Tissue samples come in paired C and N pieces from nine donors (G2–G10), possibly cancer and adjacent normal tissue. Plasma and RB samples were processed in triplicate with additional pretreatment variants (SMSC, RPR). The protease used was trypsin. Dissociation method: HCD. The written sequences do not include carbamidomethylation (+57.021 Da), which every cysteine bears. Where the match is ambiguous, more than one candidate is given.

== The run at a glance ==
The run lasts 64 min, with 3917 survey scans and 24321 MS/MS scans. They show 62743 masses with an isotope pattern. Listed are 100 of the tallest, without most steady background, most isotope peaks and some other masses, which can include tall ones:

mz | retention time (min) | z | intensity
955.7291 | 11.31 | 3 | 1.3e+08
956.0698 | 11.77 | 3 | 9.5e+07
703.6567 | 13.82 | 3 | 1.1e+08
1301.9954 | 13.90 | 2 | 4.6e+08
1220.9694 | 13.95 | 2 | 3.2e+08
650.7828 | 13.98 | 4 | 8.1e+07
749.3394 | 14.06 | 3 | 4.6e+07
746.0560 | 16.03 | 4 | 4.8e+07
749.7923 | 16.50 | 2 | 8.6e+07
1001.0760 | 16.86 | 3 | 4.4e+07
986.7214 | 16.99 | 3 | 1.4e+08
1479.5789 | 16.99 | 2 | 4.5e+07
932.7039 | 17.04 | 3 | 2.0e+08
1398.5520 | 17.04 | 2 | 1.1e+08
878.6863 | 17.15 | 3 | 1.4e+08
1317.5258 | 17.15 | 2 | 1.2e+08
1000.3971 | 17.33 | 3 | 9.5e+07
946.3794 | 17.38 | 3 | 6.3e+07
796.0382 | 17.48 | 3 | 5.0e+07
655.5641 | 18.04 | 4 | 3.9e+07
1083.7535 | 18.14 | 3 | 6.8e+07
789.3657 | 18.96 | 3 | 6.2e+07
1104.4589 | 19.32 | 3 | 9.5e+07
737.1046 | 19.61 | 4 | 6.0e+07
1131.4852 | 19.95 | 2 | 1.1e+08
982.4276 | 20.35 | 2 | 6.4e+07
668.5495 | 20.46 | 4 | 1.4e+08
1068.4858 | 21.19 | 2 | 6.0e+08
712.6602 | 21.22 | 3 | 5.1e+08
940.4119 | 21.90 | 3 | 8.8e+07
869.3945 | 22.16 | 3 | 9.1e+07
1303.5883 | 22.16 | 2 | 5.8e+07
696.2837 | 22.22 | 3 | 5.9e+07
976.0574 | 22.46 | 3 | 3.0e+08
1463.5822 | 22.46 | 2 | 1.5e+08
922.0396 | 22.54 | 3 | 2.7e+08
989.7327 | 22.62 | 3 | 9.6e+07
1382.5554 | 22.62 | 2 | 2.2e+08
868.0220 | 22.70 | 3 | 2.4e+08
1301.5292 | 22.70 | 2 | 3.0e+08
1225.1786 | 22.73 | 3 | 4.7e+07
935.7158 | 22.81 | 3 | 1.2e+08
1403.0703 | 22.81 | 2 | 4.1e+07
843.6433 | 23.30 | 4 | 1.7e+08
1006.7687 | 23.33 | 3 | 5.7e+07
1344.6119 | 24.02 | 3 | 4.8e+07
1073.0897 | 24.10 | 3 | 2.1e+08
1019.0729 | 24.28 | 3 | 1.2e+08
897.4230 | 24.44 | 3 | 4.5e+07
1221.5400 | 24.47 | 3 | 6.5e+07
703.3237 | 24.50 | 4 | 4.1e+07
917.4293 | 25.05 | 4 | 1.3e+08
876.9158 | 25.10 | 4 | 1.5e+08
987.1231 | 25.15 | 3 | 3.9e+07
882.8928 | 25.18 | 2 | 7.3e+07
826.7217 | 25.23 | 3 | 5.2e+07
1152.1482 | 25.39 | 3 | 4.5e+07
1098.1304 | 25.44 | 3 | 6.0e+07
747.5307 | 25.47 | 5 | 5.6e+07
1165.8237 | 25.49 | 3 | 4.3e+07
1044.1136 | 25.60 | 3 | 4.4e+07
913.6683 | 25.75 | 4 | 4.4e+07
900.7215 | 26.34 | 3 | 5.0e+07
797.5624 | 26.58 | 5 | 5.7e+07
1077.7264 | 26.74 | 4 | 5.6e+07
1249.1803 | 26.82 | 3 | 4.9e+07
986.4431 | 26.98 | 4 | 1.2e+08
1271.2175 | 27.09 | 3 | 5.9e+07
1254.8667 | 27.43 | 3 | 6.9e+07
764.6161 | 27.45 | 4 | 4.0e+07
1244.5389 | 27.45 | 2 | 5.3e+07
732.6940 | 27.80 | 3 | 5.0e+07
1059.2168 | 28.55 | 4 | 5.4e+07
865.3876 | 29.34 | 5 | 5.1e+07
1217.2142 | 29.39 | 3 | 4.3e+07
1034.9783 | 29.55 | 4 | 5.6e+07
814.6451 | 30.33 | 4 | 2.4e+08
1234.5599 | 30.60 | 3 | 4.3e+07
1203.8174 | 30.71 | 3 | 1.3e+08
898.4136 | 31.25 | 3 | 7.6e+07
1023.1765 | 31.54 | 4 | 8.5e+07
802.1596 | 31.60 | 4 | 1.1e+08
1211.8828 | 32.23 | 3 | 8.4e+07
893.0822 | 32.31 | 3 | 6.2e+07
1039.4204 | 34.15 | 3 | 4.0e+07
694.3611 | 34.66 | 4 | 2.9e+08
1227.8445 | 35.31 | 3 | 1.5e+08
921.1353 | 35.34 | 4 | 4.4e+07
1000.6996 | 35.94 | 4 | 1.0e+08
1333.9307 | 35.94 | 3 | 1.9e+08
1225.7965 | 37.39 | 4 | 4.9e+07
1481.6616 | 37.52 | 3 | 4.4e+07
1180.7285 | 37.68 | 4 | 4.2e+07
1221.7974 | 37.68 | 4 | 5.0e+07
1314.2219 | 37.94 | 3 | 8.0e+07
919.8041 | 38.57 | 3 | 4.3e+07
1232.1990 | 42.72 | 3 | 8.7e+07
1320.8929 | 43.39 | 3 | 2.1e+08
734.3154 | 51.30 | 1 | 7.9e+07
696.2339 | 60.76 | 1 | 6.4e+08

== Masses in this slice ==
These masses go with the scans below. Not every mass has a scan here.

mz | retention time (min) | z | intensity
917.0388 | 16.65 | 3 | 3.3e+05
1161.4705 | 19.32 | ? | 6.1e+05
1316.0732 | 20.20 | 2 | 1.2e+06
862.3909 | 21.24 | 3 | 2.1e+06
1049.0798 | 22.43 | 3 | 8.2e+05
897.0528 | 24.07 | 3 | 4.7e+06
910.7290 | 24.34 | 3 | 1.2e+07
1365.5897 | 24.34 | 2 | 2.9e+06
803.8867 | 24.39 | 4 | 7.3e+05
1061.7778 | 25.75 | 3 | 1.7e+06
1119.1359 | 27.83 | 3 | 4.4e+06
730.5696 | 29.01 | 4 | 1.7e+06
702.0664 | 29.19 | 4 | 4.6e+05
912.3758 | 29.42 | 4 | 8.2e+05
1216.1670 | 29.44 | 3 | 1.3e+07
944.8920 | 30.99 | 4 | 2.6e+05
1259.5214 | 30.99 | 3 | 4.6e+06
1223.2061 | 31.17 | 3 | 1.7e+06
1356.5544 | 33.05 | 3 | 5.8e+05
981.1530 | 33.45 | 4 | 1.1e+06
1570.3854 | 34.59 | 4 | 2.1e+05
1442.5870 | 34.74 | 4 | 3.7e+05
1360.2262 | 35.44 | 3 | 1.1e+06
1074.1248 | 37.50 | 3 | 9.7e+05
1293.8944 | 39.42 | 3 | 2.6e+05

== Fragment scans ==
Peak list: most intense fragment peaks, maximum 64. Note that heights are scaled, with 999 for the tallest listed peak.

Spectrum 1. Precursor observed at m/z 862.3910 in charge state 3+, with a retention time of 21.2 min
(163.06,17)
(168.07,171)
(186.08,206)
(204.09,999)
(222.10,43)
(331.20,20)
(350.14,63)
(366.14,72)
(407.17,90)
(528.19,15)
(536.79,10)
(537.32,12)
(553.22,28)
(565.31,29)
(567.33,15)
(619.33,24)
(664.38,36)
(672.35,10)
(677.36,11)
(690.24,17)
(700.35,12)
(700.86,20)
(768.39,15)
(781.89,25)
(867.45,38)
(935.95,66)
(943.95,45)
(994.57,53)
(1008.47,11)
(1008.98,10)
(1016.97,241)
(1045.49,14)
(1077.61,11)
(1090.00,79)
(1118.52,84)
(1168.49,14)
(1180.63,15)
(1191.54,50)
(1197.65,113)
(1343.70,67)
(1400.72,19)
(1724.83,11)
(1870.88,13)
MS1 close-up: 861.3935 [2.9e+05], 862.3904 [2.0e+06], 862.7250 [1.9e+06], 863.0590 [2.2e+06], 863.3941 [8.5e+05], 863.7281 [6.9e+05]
Explained peaks:
168.07	ox HexNAc-2H2O
186.08	ox HexNAc-H2O
204.09	ox HexNAc
331.20	y3
366.14	ox HexHexNAc
528.19	ox Hex2HexNAc
537.32	a5
565.31	b5
567.33	y5
664.38	b6
672.35	Y1+Fuc^2+
700.86	Y2^2+
781.89	Y3^2+
943.95	Y5^2+
994.57	Y0
1197.65	Y1
1343.70	Y1+Fuc
1400.72	Y2
1724.83	Y4
Peptide: NVTLHVPSK carrying about 1591 Da of N-glycan of unsettled composition - probable

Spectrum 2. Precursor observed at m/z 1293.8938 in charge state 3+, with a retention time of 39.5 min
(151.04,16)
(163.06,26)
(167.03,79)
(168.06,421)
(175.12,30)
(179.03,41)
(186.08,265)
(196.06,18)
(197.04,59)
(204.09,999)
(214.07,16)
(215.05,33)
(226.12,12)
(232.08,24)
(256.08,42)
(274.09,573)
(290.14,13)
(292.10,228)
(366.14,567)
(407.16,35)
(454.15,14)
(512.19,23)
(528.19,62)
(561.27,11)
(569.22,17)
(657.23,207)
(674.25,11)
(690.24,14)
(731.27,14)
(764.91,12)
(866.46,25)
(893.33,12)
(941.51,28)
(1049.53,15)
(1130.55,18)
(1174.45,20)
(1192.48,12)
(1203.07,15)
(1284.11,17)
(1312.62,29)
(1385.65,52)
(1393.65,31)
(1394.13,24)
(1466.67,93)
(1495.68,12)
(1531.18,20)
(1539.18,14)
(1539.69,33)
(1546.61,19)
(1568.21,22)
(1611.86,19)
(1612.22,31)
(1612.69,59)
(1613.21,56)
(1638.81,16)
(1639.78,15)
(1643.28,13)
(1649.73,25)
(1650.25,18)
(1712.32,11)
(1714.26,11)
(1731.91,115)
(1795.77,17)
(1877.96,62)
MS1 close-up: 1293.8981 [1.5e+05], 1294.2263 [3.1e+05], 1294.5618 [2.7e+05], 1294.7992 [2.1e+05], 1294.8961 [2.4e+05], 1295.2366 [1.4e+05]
Explained peaks: no assignments
Peptide: no confident match

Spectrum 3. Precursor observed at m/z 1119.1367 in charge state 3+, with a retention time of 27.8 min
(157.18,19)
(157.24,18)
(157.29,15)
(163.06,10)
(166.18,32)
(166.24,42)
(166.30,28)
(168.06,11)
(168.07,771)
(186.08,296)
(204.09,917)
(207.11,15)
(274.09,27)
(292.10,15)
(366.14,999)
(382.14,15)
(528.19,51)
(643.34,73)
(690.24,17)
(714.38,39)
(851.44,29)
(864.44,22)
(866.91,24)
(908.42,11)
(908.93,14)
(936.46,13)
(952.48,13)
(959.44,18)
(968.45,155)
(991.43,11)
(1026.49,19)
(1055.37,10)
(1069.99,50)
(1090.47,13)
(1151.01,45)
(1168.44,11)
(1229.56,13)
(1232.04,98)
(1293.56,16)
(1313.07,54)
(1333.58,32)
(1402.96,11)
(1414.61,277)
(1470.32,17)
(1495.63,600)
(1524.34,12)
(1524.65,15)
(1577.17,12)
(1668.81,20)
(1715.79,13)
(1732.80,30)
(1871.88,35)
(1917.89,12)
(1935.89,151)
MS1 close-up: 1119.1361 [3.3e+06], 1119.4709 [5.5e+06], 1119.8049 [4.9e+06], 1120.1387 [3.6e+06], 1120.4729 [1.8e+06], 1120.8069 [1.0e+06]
Explained peaks:
168.07	ox HexNAc-2H2O
186.08	ox HexNAc-H2O
204.09	ox HexNAc
207.11	a2
366.14	ox HexHexNAc
382.14	b3
528.19	ox Hex2HexNAc
643.34	y6
714.38	y7
851.44	y8
866.91	Y0^2+
952.48	y9
968.45	Y1^2+
1069.99	Y2^2+
1090.47	b9
1151.01	Y3^2+
1232.04	Y4^2+
1313.07	Y5^2+
1732.80	Y0
1935.89	Y1
Peptide: SFM(ox)VNWTHAPGNVEK with an N-glycan of about 1623 Da, composition not settled - probable

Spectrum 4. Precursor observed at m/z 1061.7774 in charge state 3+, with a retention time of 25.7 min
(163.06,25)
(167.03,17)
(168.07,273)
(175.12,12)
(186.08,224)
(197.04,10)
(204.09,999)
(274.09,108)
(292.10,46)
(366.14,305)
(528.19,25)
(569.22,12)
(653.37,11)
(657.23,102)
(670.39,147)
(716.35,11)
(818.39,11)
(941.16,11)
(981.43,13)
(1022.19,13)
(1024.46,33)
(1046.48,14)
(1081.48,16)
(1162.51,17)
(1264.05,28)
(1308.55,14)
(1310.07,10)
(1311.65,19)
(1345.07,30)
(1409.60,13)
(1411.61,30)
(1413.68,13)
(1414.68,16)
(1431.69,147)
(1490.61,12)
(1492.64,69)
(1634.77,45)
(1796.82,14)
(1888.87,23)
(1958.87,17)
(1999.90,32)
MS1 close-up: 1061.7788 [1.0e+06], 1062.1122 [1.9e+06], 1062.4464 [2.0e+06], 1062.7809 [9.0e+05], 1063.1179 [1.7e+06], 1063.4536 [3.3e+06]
Explained peaks:
168.07	ox HexNAc-2H2O
175.12	y1
186.08	ox HexNAc-H2O
204.09	ox HexNAc
274.09	ox NeuAc-H2O
292.10	ox NeuAc
366.14	ox HexHexNAc
528.19	ox Hex2HexNAc
653.37	y6-NH3
657.23	ox HexHexNAcNeuAc
670.39	y6
716.35	Y1^2+
1431.69	Y1
1634.77	Y2
1796.82	Y3
1958.87	Y4
Peptide: EN(HexNAc5Hex4NeuAc1)ISDPTSPLR - probable

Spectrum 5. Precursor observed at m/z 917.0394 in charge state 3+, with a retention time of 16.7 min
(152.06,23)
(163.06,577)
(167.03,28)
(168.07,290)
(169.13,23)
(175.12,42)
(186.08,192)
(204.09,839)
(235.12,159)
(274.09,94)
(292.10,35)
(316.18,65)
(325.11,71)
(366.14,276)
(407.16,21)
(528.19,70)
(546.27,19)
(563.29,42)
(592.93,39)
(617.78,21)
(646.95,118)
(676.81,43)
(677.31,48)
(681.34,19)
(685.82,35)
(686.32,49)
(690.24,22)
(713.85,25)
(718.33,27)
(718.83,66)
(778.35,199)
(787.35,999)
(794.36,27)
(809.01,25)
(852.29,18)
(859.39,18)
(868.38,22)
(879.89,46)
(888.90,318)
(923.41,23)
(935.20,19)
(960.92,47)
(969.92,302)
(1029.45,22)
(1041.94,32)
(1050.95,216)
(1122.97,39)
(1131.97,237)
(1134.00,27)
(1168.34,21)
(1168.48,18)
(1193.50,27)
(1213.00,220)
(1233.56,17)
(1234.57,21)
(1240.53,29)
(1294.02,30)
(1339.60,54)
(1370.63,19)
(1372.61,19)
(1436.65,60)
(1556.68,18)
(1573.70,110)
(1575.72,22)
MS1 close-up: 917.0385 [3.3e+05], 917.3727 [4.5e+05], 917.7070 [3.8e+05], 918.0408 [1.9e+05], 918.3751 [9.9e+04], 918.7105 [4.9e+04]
Explained peaks:
168.07	ox HexNAc-2H2O
175.12	y1
186.08	ox HexNAc-H2O
204.09	ox HexNAc
235.12	b2
316.18	b3-H2O
366.14	ox HexHexNAc
528.19	ox Hex2HexNAc
546.27	y4-NH3
563.29	y4
592.93	Y2^3+
646.95	Y3^3+
685.82	Y0^2+
686.32	Y0^2+ 13C
787.35	Y1^2+
794.36	y6
888.90	Y2^2+
923.41	y7
969.92	Y3^2+
1050.95	Y4^2+
1131.97	Y5^2+
1233.56	y10
1234.57	y10 13C
1370.63	Y0
1573.70	Y1
Peptide: HPVNECAPYQR with an N-glycan of about 1378 Da, composition not settled - probable

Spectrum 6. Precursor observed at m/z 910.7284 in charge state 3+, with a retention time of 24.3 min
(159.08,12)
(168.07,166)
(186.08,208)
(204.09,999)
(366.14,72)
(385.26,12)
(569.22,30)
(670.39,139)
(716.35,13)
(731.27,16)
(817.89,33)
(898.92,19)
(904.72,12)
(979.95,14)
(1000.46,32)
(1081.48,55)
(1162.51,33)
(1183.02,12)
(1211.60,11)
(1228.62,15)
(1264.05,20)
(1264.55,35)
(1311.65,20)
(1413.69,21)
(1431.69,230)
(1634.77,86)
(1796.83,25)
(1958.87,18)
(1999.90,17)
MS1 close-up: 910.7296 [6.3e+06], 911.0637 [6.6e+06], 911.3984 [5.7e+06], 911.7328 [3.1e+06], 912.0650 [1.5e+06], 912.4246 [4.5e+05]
Explained peaks:
168.07	ox HexNAc-2H2O
186.08	ox HexNAc-H2O
204.09	ox HexNAc
366.14	ox HexHexNAc
385.26	y3
670.39	y6
716.35	Y1^2+
817.89	Y2^2+
898.92	Y3^2+
979.95	Y4^2+
1228.62	Y0
1431.69	Y1
1634.77	Y2
1796.83	Y3
1958.87	Y4
Peptide: EN(HexNAc5Hex3)ISDPTSPLR - probable

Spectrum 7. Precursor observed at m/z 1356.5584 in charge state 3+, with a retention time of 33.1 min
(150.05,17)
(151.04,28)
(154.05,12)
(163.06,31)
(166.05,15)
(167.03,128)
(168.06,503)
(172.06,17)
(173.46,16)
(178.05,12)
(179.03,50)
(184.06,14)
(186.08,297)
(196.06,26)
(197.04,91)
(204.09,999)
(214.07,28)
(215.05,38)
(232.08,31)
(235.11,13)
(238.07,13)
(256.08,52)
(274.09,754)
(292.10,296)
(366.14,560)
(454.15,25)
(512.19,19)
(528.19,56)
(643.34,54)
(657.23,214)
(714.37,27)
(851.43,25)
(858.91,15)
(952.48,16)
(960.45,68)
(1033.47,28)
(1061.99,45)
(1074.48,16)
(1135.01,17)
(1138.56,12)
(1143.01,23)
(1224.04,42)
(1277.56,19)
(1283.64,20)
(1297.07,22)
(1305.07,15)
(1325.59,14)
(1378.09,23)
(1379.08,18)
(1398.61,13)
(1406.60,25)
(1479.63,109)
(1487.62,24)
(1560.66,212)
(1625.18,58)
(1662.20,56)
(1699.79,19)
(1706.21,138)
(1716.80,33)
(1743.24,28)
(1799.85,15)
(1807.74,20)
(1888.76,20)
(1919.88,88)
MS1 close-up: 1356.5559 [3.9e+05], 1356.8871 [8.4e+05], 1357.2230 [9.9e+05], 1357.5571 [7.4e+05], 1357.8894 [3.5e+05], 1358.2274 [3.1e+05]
Explained peaks:
168.06	ox HexNAc-2H2O
186.08	ox HexNAc-H2O
204.09	ox HexNAc
235.11	b2
274.09	ox NeuAc-H2O
292.10	ox NeuAc
366.14	ox HexHexNAc
512.19	ox HexHexNAcFuc
528.19	ox Hex2HexNAc
643.34	y6
657.23	ox HexHexNAcNeuAc
714.37	y7
851.43	y8
858.91	Y0^2+
952.48	y9
960.45	Y1^2+
1033.47	Y1+Fuc^2+
1061.99	Y2^2+
1074.48	b9
1135.01	Y2+Fuc^2+
1138.56	y10
1143.01	Y3^2+
1224.04	Y4^2+
1305.07	Y5^2+
1716.80	Y0
1919.88	Y1
Peptide: SFMVN(HexNAc4Hex5Fuc1NeuAc2)WTHAPGNVEK - probable

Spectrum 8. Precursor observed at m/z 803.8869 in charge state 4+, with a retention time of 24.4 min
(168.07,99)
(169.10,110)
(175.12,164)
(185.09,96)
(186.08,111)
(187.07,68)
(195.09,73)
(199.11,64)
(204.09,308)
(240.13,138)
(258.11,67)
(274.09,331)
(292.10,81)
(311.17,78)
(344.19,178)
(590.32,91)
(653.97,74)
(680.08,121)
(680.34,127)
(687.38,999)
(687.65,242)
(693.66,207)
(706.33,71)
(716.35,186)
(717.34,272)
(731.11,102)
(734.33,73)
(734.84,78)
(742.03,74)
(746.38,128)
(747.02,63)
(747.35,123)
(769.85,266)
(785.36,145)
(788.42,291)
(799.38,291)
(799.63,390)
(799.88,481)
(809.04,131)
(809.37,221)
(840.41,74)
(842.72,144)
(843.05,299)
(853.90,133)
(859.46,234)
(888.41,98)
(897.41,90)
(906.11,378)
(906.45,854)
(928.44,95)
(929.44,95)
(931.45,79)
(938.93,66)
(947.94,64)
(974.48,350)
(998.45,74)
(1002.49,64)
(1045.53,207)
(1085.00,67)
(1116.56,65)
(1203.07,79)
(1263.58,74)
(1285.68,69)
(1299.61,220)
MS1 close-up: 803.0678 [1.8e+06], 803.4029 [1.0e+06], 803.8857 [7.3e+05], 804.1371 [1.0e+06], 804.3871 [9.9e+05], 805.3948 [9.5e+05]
Explained peaks:
169.10	int PA
175.12	y1
185.09	int AP(ox)
187.07	int AD
199.11	int TP
240.13	int APA
258.11	int P(ox)GS
344.19	y7^2+
590.32	y6
687.38	y7
734.33	b15^2+
734.84	b15^2+ 13C
747.02	b24^3+
747.35	b24^3+ 13C
769.85	b16^2+
785.36	b25^3+
788.42	y8
799.38	prec-H2O^4+
799.63	prec-NH3^4+
799.88	prec-NH3^4+ 13C
809.04	b26^3+
809.37	b17-H2O^2+
842.72	b27^3+
843.05	b27^3+ 13C
853.90	b18^2+
859.46	y9
888.41	b19-H2O^2+
897.41	b19^2+
938.93	b20-H2O^2+
947.94	b20^2+
974.48	y10
998.45	b21^2+
1045.53	y11
1116.56	y12
1263.58	b27^2+
Peptide: SDSRPAMAP(ox)GSSHLGAPASTTTAADATPSGSLAR - uncertain; SDSRPAM(ox)APGSSHLGAPASTTTAADATPSGSLAR - outside chance
The peaks do not settle the modification site.

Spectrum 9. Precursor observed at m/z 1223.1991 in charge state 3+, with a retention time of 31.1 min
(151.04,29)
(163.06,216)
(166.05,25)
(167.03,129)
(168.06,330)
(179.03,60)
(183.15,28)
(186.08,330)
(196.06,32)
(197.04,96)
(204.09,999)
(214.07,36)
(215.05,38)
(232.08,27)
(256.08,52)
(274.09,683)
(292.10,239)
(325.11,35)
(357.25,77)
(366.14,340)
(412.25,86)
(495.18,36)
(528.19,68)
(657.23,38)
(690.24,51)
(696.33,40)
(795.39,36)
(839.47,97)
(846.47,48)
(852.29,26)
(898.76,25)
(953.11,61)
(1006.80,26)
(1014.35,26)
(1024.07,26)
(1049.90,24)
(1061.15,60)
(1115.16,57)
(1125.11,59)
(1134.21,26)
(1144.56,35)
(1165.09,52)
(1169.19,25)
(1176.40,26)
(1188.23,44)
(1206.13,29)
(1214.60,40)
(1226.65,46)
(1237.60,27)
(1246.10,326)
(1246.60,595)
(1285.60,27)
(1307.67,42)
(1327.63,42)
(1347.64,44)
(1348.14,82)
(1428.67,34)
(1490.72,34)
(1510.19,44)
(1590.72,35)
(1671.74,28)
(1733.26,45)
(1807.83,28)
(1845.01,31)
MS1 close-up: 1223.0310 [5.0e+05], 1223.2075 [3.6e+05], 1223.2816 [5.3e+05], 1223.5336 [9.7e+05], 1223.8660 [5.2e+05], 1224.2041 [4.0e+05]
Explained peaks: no assignments
Peptide: no peptide assigned

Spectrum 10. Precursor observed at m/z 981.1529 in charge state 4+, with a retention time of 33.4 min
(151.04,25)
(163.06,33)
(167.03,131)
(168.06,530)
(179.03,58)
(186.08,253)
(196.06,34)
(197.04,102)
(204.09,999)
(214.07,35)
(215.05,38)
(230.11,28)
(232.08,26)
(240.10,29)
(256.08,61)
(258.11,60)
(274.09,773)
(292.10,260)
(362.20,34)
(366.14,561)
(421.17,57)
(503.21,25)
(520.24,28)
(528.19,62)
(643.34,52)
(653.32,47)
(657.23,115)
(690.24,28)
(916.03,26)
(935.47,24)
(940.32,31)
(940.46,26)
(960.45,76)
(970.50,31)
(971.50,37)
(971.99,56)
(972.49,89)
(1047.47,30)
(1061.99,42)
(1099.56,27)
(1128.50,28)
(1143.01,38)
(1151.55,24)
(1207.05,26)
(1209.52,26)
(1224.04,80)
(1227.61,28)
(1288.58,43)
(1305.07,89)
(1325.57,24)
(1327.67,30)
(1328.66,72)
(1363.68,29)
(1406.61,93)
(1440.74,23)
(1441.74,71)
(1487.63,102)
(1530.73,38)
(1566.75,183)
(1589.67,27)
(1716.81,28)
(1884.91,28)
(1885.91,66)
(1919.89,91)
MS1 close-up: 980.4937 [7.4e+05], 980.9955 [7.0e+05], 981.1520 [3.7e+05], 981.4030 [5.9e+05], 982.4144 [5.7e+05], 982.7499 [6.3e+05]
Explained peaks: no assignments
Peptide: unidentified

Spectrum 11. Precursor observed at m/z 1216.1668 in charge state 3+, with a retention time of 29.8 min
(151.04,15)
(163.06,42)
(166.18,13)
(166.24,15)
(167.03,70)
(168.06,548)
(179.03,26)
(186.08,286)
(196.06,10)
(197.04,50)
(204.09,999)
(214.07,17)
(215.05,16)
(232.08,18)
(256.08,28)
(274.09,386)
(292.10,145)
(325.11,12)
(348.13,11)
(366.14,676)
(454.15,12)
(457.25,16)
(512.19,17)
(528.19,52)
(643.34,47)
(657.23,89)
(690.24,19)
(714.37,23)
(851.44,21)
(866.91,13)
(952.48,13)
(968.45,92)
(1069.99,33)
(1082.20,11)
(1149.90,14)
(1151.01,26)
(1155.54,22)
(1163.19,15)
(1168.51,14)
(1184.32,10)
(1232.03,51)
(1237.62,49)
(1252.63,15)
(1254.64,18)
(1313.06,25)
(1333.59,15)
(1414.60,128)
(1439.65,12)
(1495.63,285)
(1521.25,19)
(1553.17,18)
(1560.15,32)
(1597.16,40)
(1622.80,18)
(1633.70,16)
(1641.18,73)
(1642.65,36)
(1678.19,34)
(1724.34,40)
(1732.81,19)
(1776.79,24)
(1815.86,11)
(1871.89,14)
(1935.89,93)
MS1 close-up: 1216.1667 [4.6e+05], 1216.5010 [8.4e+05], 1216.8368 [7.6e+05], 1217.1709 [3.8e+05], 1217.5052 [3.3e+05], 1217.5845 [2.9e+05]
Explained peaks:
168.06	ox HexNAc-2H2O
186.08	ox HexNAc-H2O
204.09	ox HexNAc
274.09	ox NeuAc-H2O
292.10	ox NeuAc
366.14	ox HexHexNAc
528.19	ox Hex2HexNAc
643.34	y6
657.23	ox HexHexNAcNeuAc
714.37	y7
851.44	y8
866.91	Y0^2+
952.48	y9
968.45	Y1^2+
1069.99	Y2^2+
1151.01	Y3^2+
1232.03	Y4^2+
1252.63	y11
1313.06	Y5^2+
1439.65	b13-H2O
1732.81	Y0
1935.89	Y1
Peptide: SFM(ox)VNWTHAPGNVEK carrying about 1914 Da of N-glycan of unsettled composition - probable

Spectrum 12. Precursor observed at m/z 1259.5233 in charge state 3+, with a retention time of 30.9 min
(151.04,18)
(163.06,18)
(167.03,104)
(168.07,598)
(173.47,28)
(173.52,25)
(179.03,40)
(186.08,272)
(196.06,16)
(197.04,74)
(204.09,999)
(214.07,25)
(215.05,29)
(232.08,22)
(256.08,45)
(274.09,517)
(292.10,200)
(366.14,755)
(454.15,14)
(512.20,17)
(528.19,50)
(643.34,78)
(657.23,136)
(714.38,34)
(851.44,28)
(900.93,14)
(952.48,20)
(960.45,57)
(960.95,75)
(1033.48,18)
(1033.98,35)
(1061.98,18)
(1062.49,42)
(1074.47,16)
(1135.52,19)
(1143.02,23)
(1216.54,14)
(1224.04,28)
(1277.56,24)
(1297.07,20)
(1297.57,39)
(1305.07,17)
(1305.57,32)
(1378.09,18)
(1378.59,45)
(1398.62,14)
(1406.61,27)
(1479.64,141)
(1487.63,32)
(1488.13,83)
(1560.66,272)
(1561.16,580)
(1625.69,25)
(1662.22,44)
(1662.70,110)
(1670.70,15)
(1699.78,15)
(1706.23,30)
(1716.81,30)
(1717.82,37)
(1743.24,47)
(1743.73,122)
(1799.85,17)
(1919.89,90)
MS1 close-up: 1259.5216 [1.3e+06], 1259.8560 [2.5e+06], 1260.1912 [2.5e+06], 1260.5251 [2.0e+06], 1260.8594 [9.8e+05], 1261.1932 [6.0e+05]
Explained peaks:
168.07	ox HexNAc-2H2O
186.08	ox HexNAc-H2O
204.09	ox HexNAc
274.09	ox NeuAc-H2O
292.10	ox NeuAc
366.14	ox HexHexNAc
512.20	ox HexHexNAcFuc
528.19	ox Hex2HexNAc
643.34	y6
657.23	ox HexHexNAcNeuAc
714.38	y7
851.44	y8
952.48	y9
960.45	Y1^2+
960.95	Y1^2+ 13C
1033.48	Y1+Fuc^2+
1033.98	Y1+Fuc^2+ 13C
1061.98	Y2^2+
1062.49	Y2^2+ 13C
1074.47	b9
1143.02	Y3^2+
1224.04	Y4^2+
1305.07	Y5^2+
1305.57	Y5^2+ 13C
1716.81	Y0
1717.82	Y0 13C
1919.89	Y1
Peptide: SFMVN(HexNAc4Hex5Fuc1NeuAc1)WTHAPGNVEK - probable

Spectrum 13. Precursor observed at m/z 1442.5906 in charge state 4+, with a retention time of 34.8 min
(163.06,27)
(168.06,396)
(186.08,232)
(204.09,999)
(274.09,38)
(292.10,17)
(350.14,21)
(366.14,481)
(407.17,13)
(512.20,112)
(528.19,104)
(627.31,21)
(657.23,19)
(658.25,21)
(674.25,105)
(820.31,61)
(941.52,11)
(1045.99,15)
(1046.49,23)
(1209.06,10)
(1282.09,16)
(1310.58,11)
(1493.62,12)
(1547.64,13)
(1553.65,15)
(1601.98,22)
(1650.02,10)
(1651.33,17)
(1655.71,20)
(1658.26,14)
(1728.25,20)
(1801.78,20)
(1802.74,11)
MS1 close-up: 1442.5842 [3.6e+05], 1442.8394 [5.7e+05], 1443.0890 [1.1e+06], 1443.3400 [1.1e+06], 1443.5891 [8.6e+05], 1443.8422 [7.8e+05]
Explained peaks: no assignments
Peptide: no peptide assigned

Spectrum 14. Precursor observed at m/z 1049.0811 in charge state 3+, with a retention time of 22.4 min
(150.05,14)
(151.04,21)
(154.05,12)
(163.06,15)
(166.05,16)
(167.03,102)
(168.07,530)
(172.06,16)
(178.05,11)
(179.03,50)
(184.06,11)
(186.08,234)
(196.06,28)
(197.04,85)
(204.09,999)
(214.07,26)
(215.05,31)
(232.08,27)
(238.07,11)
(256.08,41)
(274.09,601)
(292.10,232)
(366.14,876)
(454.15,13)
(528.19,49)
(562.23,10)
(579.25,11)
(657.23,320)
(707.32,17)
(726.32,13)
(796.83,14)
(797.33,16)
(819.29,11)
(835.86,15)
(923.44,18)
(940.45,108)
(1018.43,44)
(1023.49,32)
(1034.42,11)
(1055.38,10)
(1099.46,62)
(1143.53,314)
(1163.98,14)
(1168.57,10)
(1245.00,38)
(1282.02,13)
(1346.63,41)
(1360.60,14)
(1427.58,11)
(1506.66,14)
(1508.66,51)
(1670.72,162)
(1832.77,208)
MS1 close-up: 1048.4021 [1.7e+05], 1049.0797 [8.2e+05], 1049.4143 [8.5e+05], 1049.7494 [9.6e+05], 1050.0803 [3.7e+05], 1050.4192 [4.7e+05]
Explained peaks:
168.07	ox HexNAc-2H2O
186.08	ox HexNAc-H2O
204.09	ox HexNAc
274.09	ox NeuAc-H2O
292.10	ox NeuAc
366.14	ox HexHexNAc
528.19	ox Hex2HexNAc
562.23	y5-NH3
579.25	y5
657.23	ox HexHexNAcNeuAc
707.32	b6
726.32	y6
835.86	Y4^2+
940.45	Y0
1143.53	Y1
1346.63	Y2
1508.66	Y3
1670.72	Y4
1832.77	Y5
Peptide: TLFCN(HexNAc4Hex5NeuAc2)ASK - probable

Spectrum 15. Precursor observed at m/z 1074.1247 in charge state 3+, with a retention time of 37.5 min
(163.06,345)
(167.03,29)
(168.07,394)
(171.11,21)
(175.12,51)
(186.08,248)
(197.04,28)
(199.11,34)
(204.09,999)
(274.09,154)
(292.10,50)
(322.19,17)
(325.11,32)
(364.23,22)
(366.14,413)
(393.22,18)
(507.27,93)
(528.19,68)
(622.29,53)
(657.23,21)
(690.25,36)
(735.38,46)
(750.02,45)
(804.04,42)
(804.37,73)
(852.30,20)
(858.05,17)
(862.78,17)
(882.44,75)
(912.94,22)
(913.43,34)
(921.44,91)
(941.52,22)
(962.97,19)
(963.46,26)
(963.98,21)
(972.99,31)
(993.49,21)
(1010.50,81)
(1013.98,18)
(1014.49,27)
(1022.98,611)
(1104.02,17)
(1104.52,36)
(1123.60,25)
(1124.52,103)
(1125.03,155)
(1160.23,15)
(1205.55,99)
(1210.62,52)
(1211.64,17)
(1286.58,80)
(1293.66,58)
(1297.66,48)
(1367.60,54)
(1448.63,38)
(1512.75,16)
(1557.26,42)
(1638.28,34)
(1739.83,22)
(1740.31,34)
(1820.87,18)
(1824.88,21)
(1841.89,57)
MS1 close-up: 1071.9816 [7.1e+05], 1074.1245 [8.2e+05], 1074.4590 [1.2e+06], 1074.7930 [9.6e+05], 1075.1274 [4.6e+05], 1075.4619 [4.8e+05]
Explained peaks:
168.07	ox HexNAc-2H2O
171.11	a2
175.12	y1
186.08	ox HexNAc-H2O
199.11	b2
204.09	ox HexNAc
322.19	y2
366.14	ox HexHexNAc
393.22	y3
507.27	y4
528.19	ox Hex2HexNAc
622.29	y5
735.38	y6
750.02	Y2^3+
804.04	Y3^3+
804.37	Y3^3+ 13C
858.05	Y4^3+
882.44	y7
921.44	Y0^2+
1010.50	y8
1022.98	Y1^2+
1123.60	y9
1124.52	Y2^2+
1125.03	Y2^2+ 13C
1205.55	Y3^2+
1210.62	y10
1286.58	Y4^2+
1297.66	y11
1367.60	Y5^2+
1512.75	y13
1841.89	Y0
Peptide: TPMTNSSIQFLDNAFR carrying about 1378 Da of N-glycan of unsettled composition - probable

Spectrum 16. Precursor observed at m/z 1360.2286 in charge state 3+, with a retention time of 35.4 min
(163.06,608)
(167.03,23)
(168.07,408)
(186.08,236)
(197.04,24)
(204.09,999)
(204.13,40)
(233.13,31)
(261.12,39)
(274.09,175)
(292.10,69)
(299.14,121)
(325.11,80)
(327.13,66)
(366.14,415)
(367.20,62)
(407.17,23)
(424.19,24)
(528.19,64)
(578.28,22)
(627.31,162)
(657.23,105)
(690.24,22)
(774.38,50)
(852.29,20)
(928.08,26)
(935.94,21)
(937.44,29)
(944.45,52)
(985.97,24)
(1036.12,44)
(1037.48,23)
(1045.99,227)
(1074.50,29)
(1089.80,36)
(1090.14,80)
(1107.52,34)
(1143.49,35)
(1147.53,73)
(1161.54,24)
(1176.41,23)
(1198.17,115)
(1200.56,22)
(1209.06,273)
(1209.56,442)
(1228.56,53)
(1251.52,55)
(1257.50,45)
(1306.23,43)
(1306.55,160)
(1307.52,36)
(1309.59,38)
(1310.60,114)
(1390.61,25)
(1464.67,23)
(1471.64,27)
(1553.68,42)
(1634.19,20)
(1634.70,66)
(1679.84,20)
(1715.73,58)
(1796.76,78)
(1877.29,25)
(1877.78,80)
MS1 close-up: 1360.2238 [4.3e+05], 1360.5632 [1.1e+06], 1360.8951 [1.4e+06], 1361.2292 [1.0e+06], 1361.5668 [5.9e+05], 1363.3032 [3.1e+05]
Explained peaks:
168.07	ox HexNAc-2H2O
186.08	ox HexNAc-H2O
204.09	ox HexNAc
204.13	y2
233.13	int YP-CO
261.12	int YP
299.14	a2
327.13	b2
366.14	ox HexHexNAc
367.20	y3
424.19	b3
528.19	ox Hex2HexNAc
627.31	y5
774.38	y6
928.08	Y3^3+
935.94	y16-NH3^2+
937.44	y7
944.45	y16^2+
1036.12	Y5^3+
1074.50	y8
1107.52	Y0^2+
1209.06	Y1^2+
1209.56	Y1^2+ 13C
1310.60	Y2^2+
1553.68	Y5^2+
Peptide: YYPPNGTFSLHYFPYYGK carrying about 1865 Da of N-glycan of unsettled composition - probable

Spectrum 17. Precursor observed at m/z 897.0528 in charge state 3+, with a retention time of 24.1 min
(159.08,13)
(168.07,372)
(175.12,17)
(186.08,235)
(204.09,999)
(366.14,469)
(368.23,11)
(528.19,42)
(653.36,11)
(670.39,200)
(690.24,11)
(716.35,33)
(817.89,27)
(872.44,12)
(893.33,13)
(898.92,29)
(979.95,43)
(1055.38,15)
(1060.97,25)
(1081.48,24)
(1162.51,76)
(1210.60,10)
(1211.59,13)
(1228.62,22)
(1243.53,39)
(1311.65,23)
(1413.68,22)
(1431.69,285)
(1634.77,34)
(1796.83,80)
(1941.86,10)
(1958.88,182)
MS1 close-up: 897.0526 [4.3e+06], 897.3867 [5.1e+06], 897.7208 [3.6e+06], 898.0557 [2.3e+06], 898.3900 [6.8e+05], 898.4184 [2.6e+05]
Explained peaks:
168.07	ox HexNAc-2H2O
175.12	y1
186.08	ox HexNAc-H2O
204.09	ox HexNAc
366.14	ox HexHexNAc
368.23	y3-NH3
528.19	ox Hex2HexNAc
653.36	y6-NH3
670.39	y6
716.35	Y1^2+
817.89	Y2^2+
872.44	y8
898.92	Y3^2+
979.95	Y4^2+
1060.97	Y5^2+
1228.62	Y0
1431.69	Y1
1634.77	Y2
1796.83	Y3
1958.88	Y4
Peptide: EN(HexNAc4Hex4)ISDPTSPLR - probable

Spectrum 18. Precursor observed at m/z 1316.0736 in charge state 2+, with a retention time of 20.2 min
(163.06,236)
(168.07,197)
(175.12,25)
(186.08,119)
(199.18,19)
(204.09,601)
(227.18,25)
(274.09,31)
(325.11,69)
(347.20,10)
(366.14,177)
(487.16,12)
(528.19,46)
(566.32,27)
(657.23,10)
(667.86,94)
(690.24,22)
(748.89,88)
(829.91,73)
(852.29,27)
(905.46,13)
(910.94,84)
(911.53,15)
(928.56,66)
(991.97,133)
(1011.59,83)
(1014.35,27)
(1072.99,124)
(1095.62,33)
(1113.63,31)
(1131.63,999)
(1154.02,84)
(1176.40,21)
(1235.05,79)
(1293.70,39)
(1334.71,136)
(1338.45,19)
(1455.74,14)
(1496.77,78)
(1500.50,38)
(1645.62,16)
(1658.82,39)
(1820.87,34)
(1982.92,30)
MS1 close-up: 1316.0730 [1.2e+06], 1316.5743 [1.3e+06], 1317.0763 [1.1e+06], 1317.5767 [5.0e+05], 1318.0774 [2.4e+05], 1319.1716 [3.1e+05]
Explained peaks:
168.07	ox HexNAc-2H2O
175.12	y1
186.08	ox HexNAc-H2O
199.18	a2
204.09	ox HexNAc
227.18	b2
347.20	y3
366.14	ox HexHexNAc
528.19	ox Hex2HexNAc
566.32	Y1^2+
667.86	Y2^2+
748.89	Y3^2+
829.91	Y4^2+
910.94	Y5^2+
928.56	Y0
1131.63	Y1
1334.71	Y2
1496.77	Y3
1658.82	Y4
1820.87	Y5
Peptide: IILN(HexNAc2Hex8)QTAR - probable

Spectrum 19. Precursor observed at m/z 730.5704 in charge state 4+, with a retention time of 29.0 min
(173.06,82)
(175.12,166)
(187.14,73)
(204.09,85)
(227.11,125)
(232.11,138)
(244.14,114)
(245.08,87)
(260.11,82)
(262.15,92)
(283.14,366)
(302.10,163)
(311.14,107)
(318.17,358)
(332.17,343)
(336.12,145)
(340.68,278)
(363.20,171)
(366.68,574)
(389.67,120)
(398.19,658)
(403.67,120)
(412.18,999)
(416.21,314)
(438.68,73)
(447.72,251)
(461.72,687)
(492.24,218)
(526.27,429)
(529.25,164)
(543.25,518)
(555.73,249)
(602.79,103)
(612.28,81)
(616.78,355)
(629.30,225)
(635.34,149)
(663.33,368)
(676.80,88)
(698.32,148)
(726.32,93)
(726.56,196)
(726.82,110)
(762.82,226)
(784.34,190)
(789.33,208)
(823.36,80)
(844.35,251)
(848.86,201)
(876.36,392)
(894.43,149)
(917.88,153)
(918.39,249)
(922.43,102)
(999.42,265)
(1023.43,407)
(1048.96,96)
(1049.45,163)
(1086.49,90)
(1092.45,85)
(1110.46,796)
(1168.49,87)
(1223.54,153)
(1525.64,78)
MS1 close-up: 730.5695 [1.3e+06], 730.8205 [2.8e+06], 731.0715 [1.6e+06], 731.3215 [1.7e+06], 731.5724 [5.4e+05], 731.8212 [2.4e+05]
Explained peaks:
173.06	int GD
175.12	y1
227.11	b2-NH3
232.11	int CV-CO
244.14	b2
245.08	int DE
260.11	int CV
262.15	y2
283.14	int YF-CO
302.10	int GDE
311.14	int YF
332.17	b6^2+
336.12	int YGD
363.20	y3
403.67	b7-NH3^2+
412.18	b7^2+
438.68	y7^2+
461.72	b8^2+
492.24	y4
526.27	b5
543.25	b9^2+
555.73	y9^2+
612.28	y10^2+
616.78	b10^2+
629.30	y5
635.34	a6
663.33	b6
676.80	y11^2+
698.32	b11^2+
726.32	prec-NH3^4+
726.56	prec-NH3^4+ 13C
726.82	b12^2+
762.82	y13^2+
784.34	b13^2+
789.33	y6
823.36	b7
844.35	y14^2+
848.86	b14^2+
876.36	y7
894.43	a8
917.88	y15^2+
918.39	y15^2+ 13C
922.43	b8
999.42	y16^2+
1023.43	y8
1048.96	y17^2+
1049.45	y17^2+ 13C
1092.45	y9-H2O
1110.46	y9
1223.54	y10
Peptide: SRPANHCVYFYGDEISFSCHETSR - secure

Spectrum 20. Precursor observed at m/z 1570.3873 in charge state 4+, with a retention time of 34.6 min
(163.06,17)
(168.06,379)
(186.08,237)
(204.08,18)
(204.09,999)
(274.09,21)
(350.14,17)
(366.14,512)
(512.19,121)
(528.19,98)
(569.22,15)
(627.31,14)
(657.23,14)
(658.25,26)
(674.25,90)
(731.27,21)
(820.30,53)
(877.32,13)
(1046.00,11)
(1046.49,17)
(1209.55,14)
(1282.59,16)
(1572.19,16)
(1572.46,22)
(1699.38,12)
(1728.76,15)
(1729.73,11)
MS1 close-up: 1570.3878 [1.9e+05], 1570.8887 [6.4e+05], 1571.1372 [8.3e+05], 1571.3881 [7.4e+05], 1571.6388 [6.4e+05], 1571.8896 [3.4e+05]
Explained peaks: no assignments
Peptide: none found

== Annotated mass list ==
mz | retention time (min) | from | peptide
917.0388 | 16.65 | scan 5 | HPVNECAPYQR carrying about 1378 Da of N-glycan of unsettled composition
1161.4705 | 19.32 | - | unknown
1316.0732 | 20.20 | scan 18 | IILN(HexNAc2Hex8)QTAR
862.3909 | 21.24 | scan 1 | NVTLHVPSK plus an N-glycan near 1591 Da; its composition is open
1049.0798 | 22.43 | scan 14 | TLFCN(HexNAc4Hex5NeuAc2)ASK
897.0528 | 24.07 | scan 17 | EN(HexNAc4Hex4)ISDPTSPLR
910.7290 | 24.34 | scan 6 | EN(HexNAc5Hex3)ISDPTSPLR
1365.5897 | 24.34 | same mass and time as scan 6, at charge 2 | EN(HexNAc5Hex3)ISDPTSPLR
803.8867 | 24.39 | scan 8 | SDSRPAMAP(ox)GSSHLGAPASTTTAADATPSGSLAR (site uncertain)
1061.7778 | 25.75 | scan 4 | EN(HexNAc5Hex4NeuAc1)ISDPTSPLR
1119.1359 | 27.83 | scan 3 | SFM(ox)VNWTHAPGNVEK, glycosylated (about 1623 Da of glycan, composition uncertain)
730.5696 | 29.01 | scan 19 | SRPANHCVYFYGDEISFSCHETSR
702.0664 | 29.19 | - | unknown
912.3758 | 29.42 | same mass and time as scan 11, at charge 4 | SFM(ox)VNWTHAPGNVEK with an N-glycan of about 1914 Da, composition not settled
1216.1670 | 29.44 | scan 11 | SFM(ox)VNWTHAPGNVEK, glycosylated (about 1914 Da of glycan, composition uncertain)
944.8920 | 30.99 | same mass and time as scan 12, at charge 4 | SFMVN(HexNAc4Hex5Fuc1NeuAc1)WTHAPGNVEK
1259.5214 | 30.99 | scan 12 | SFMVN(HexNAc4Hex5Fuc1NeuAc1)WTHAPGNVEK
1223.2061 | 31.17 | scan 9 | unknown
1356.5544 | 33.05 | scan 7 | SFMVN(HexNAc4Hex5Fuc1NeuAc2)WTHAPGNVEK
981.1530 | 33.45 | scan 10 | unknown
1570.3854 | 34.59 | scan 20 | unknown
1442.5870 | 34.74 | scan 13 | unknown
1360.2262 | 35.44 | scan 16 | YYPPNGTFSLHYFPYYGK carrying about 1865 Da of N-glycan of unsettled composition
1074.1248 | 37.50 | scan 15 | TPMTNSSIQFLDNAFR, glycosylated (about 1378 Da of glycan, composition uncertain)
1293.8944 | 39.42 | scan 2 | unknown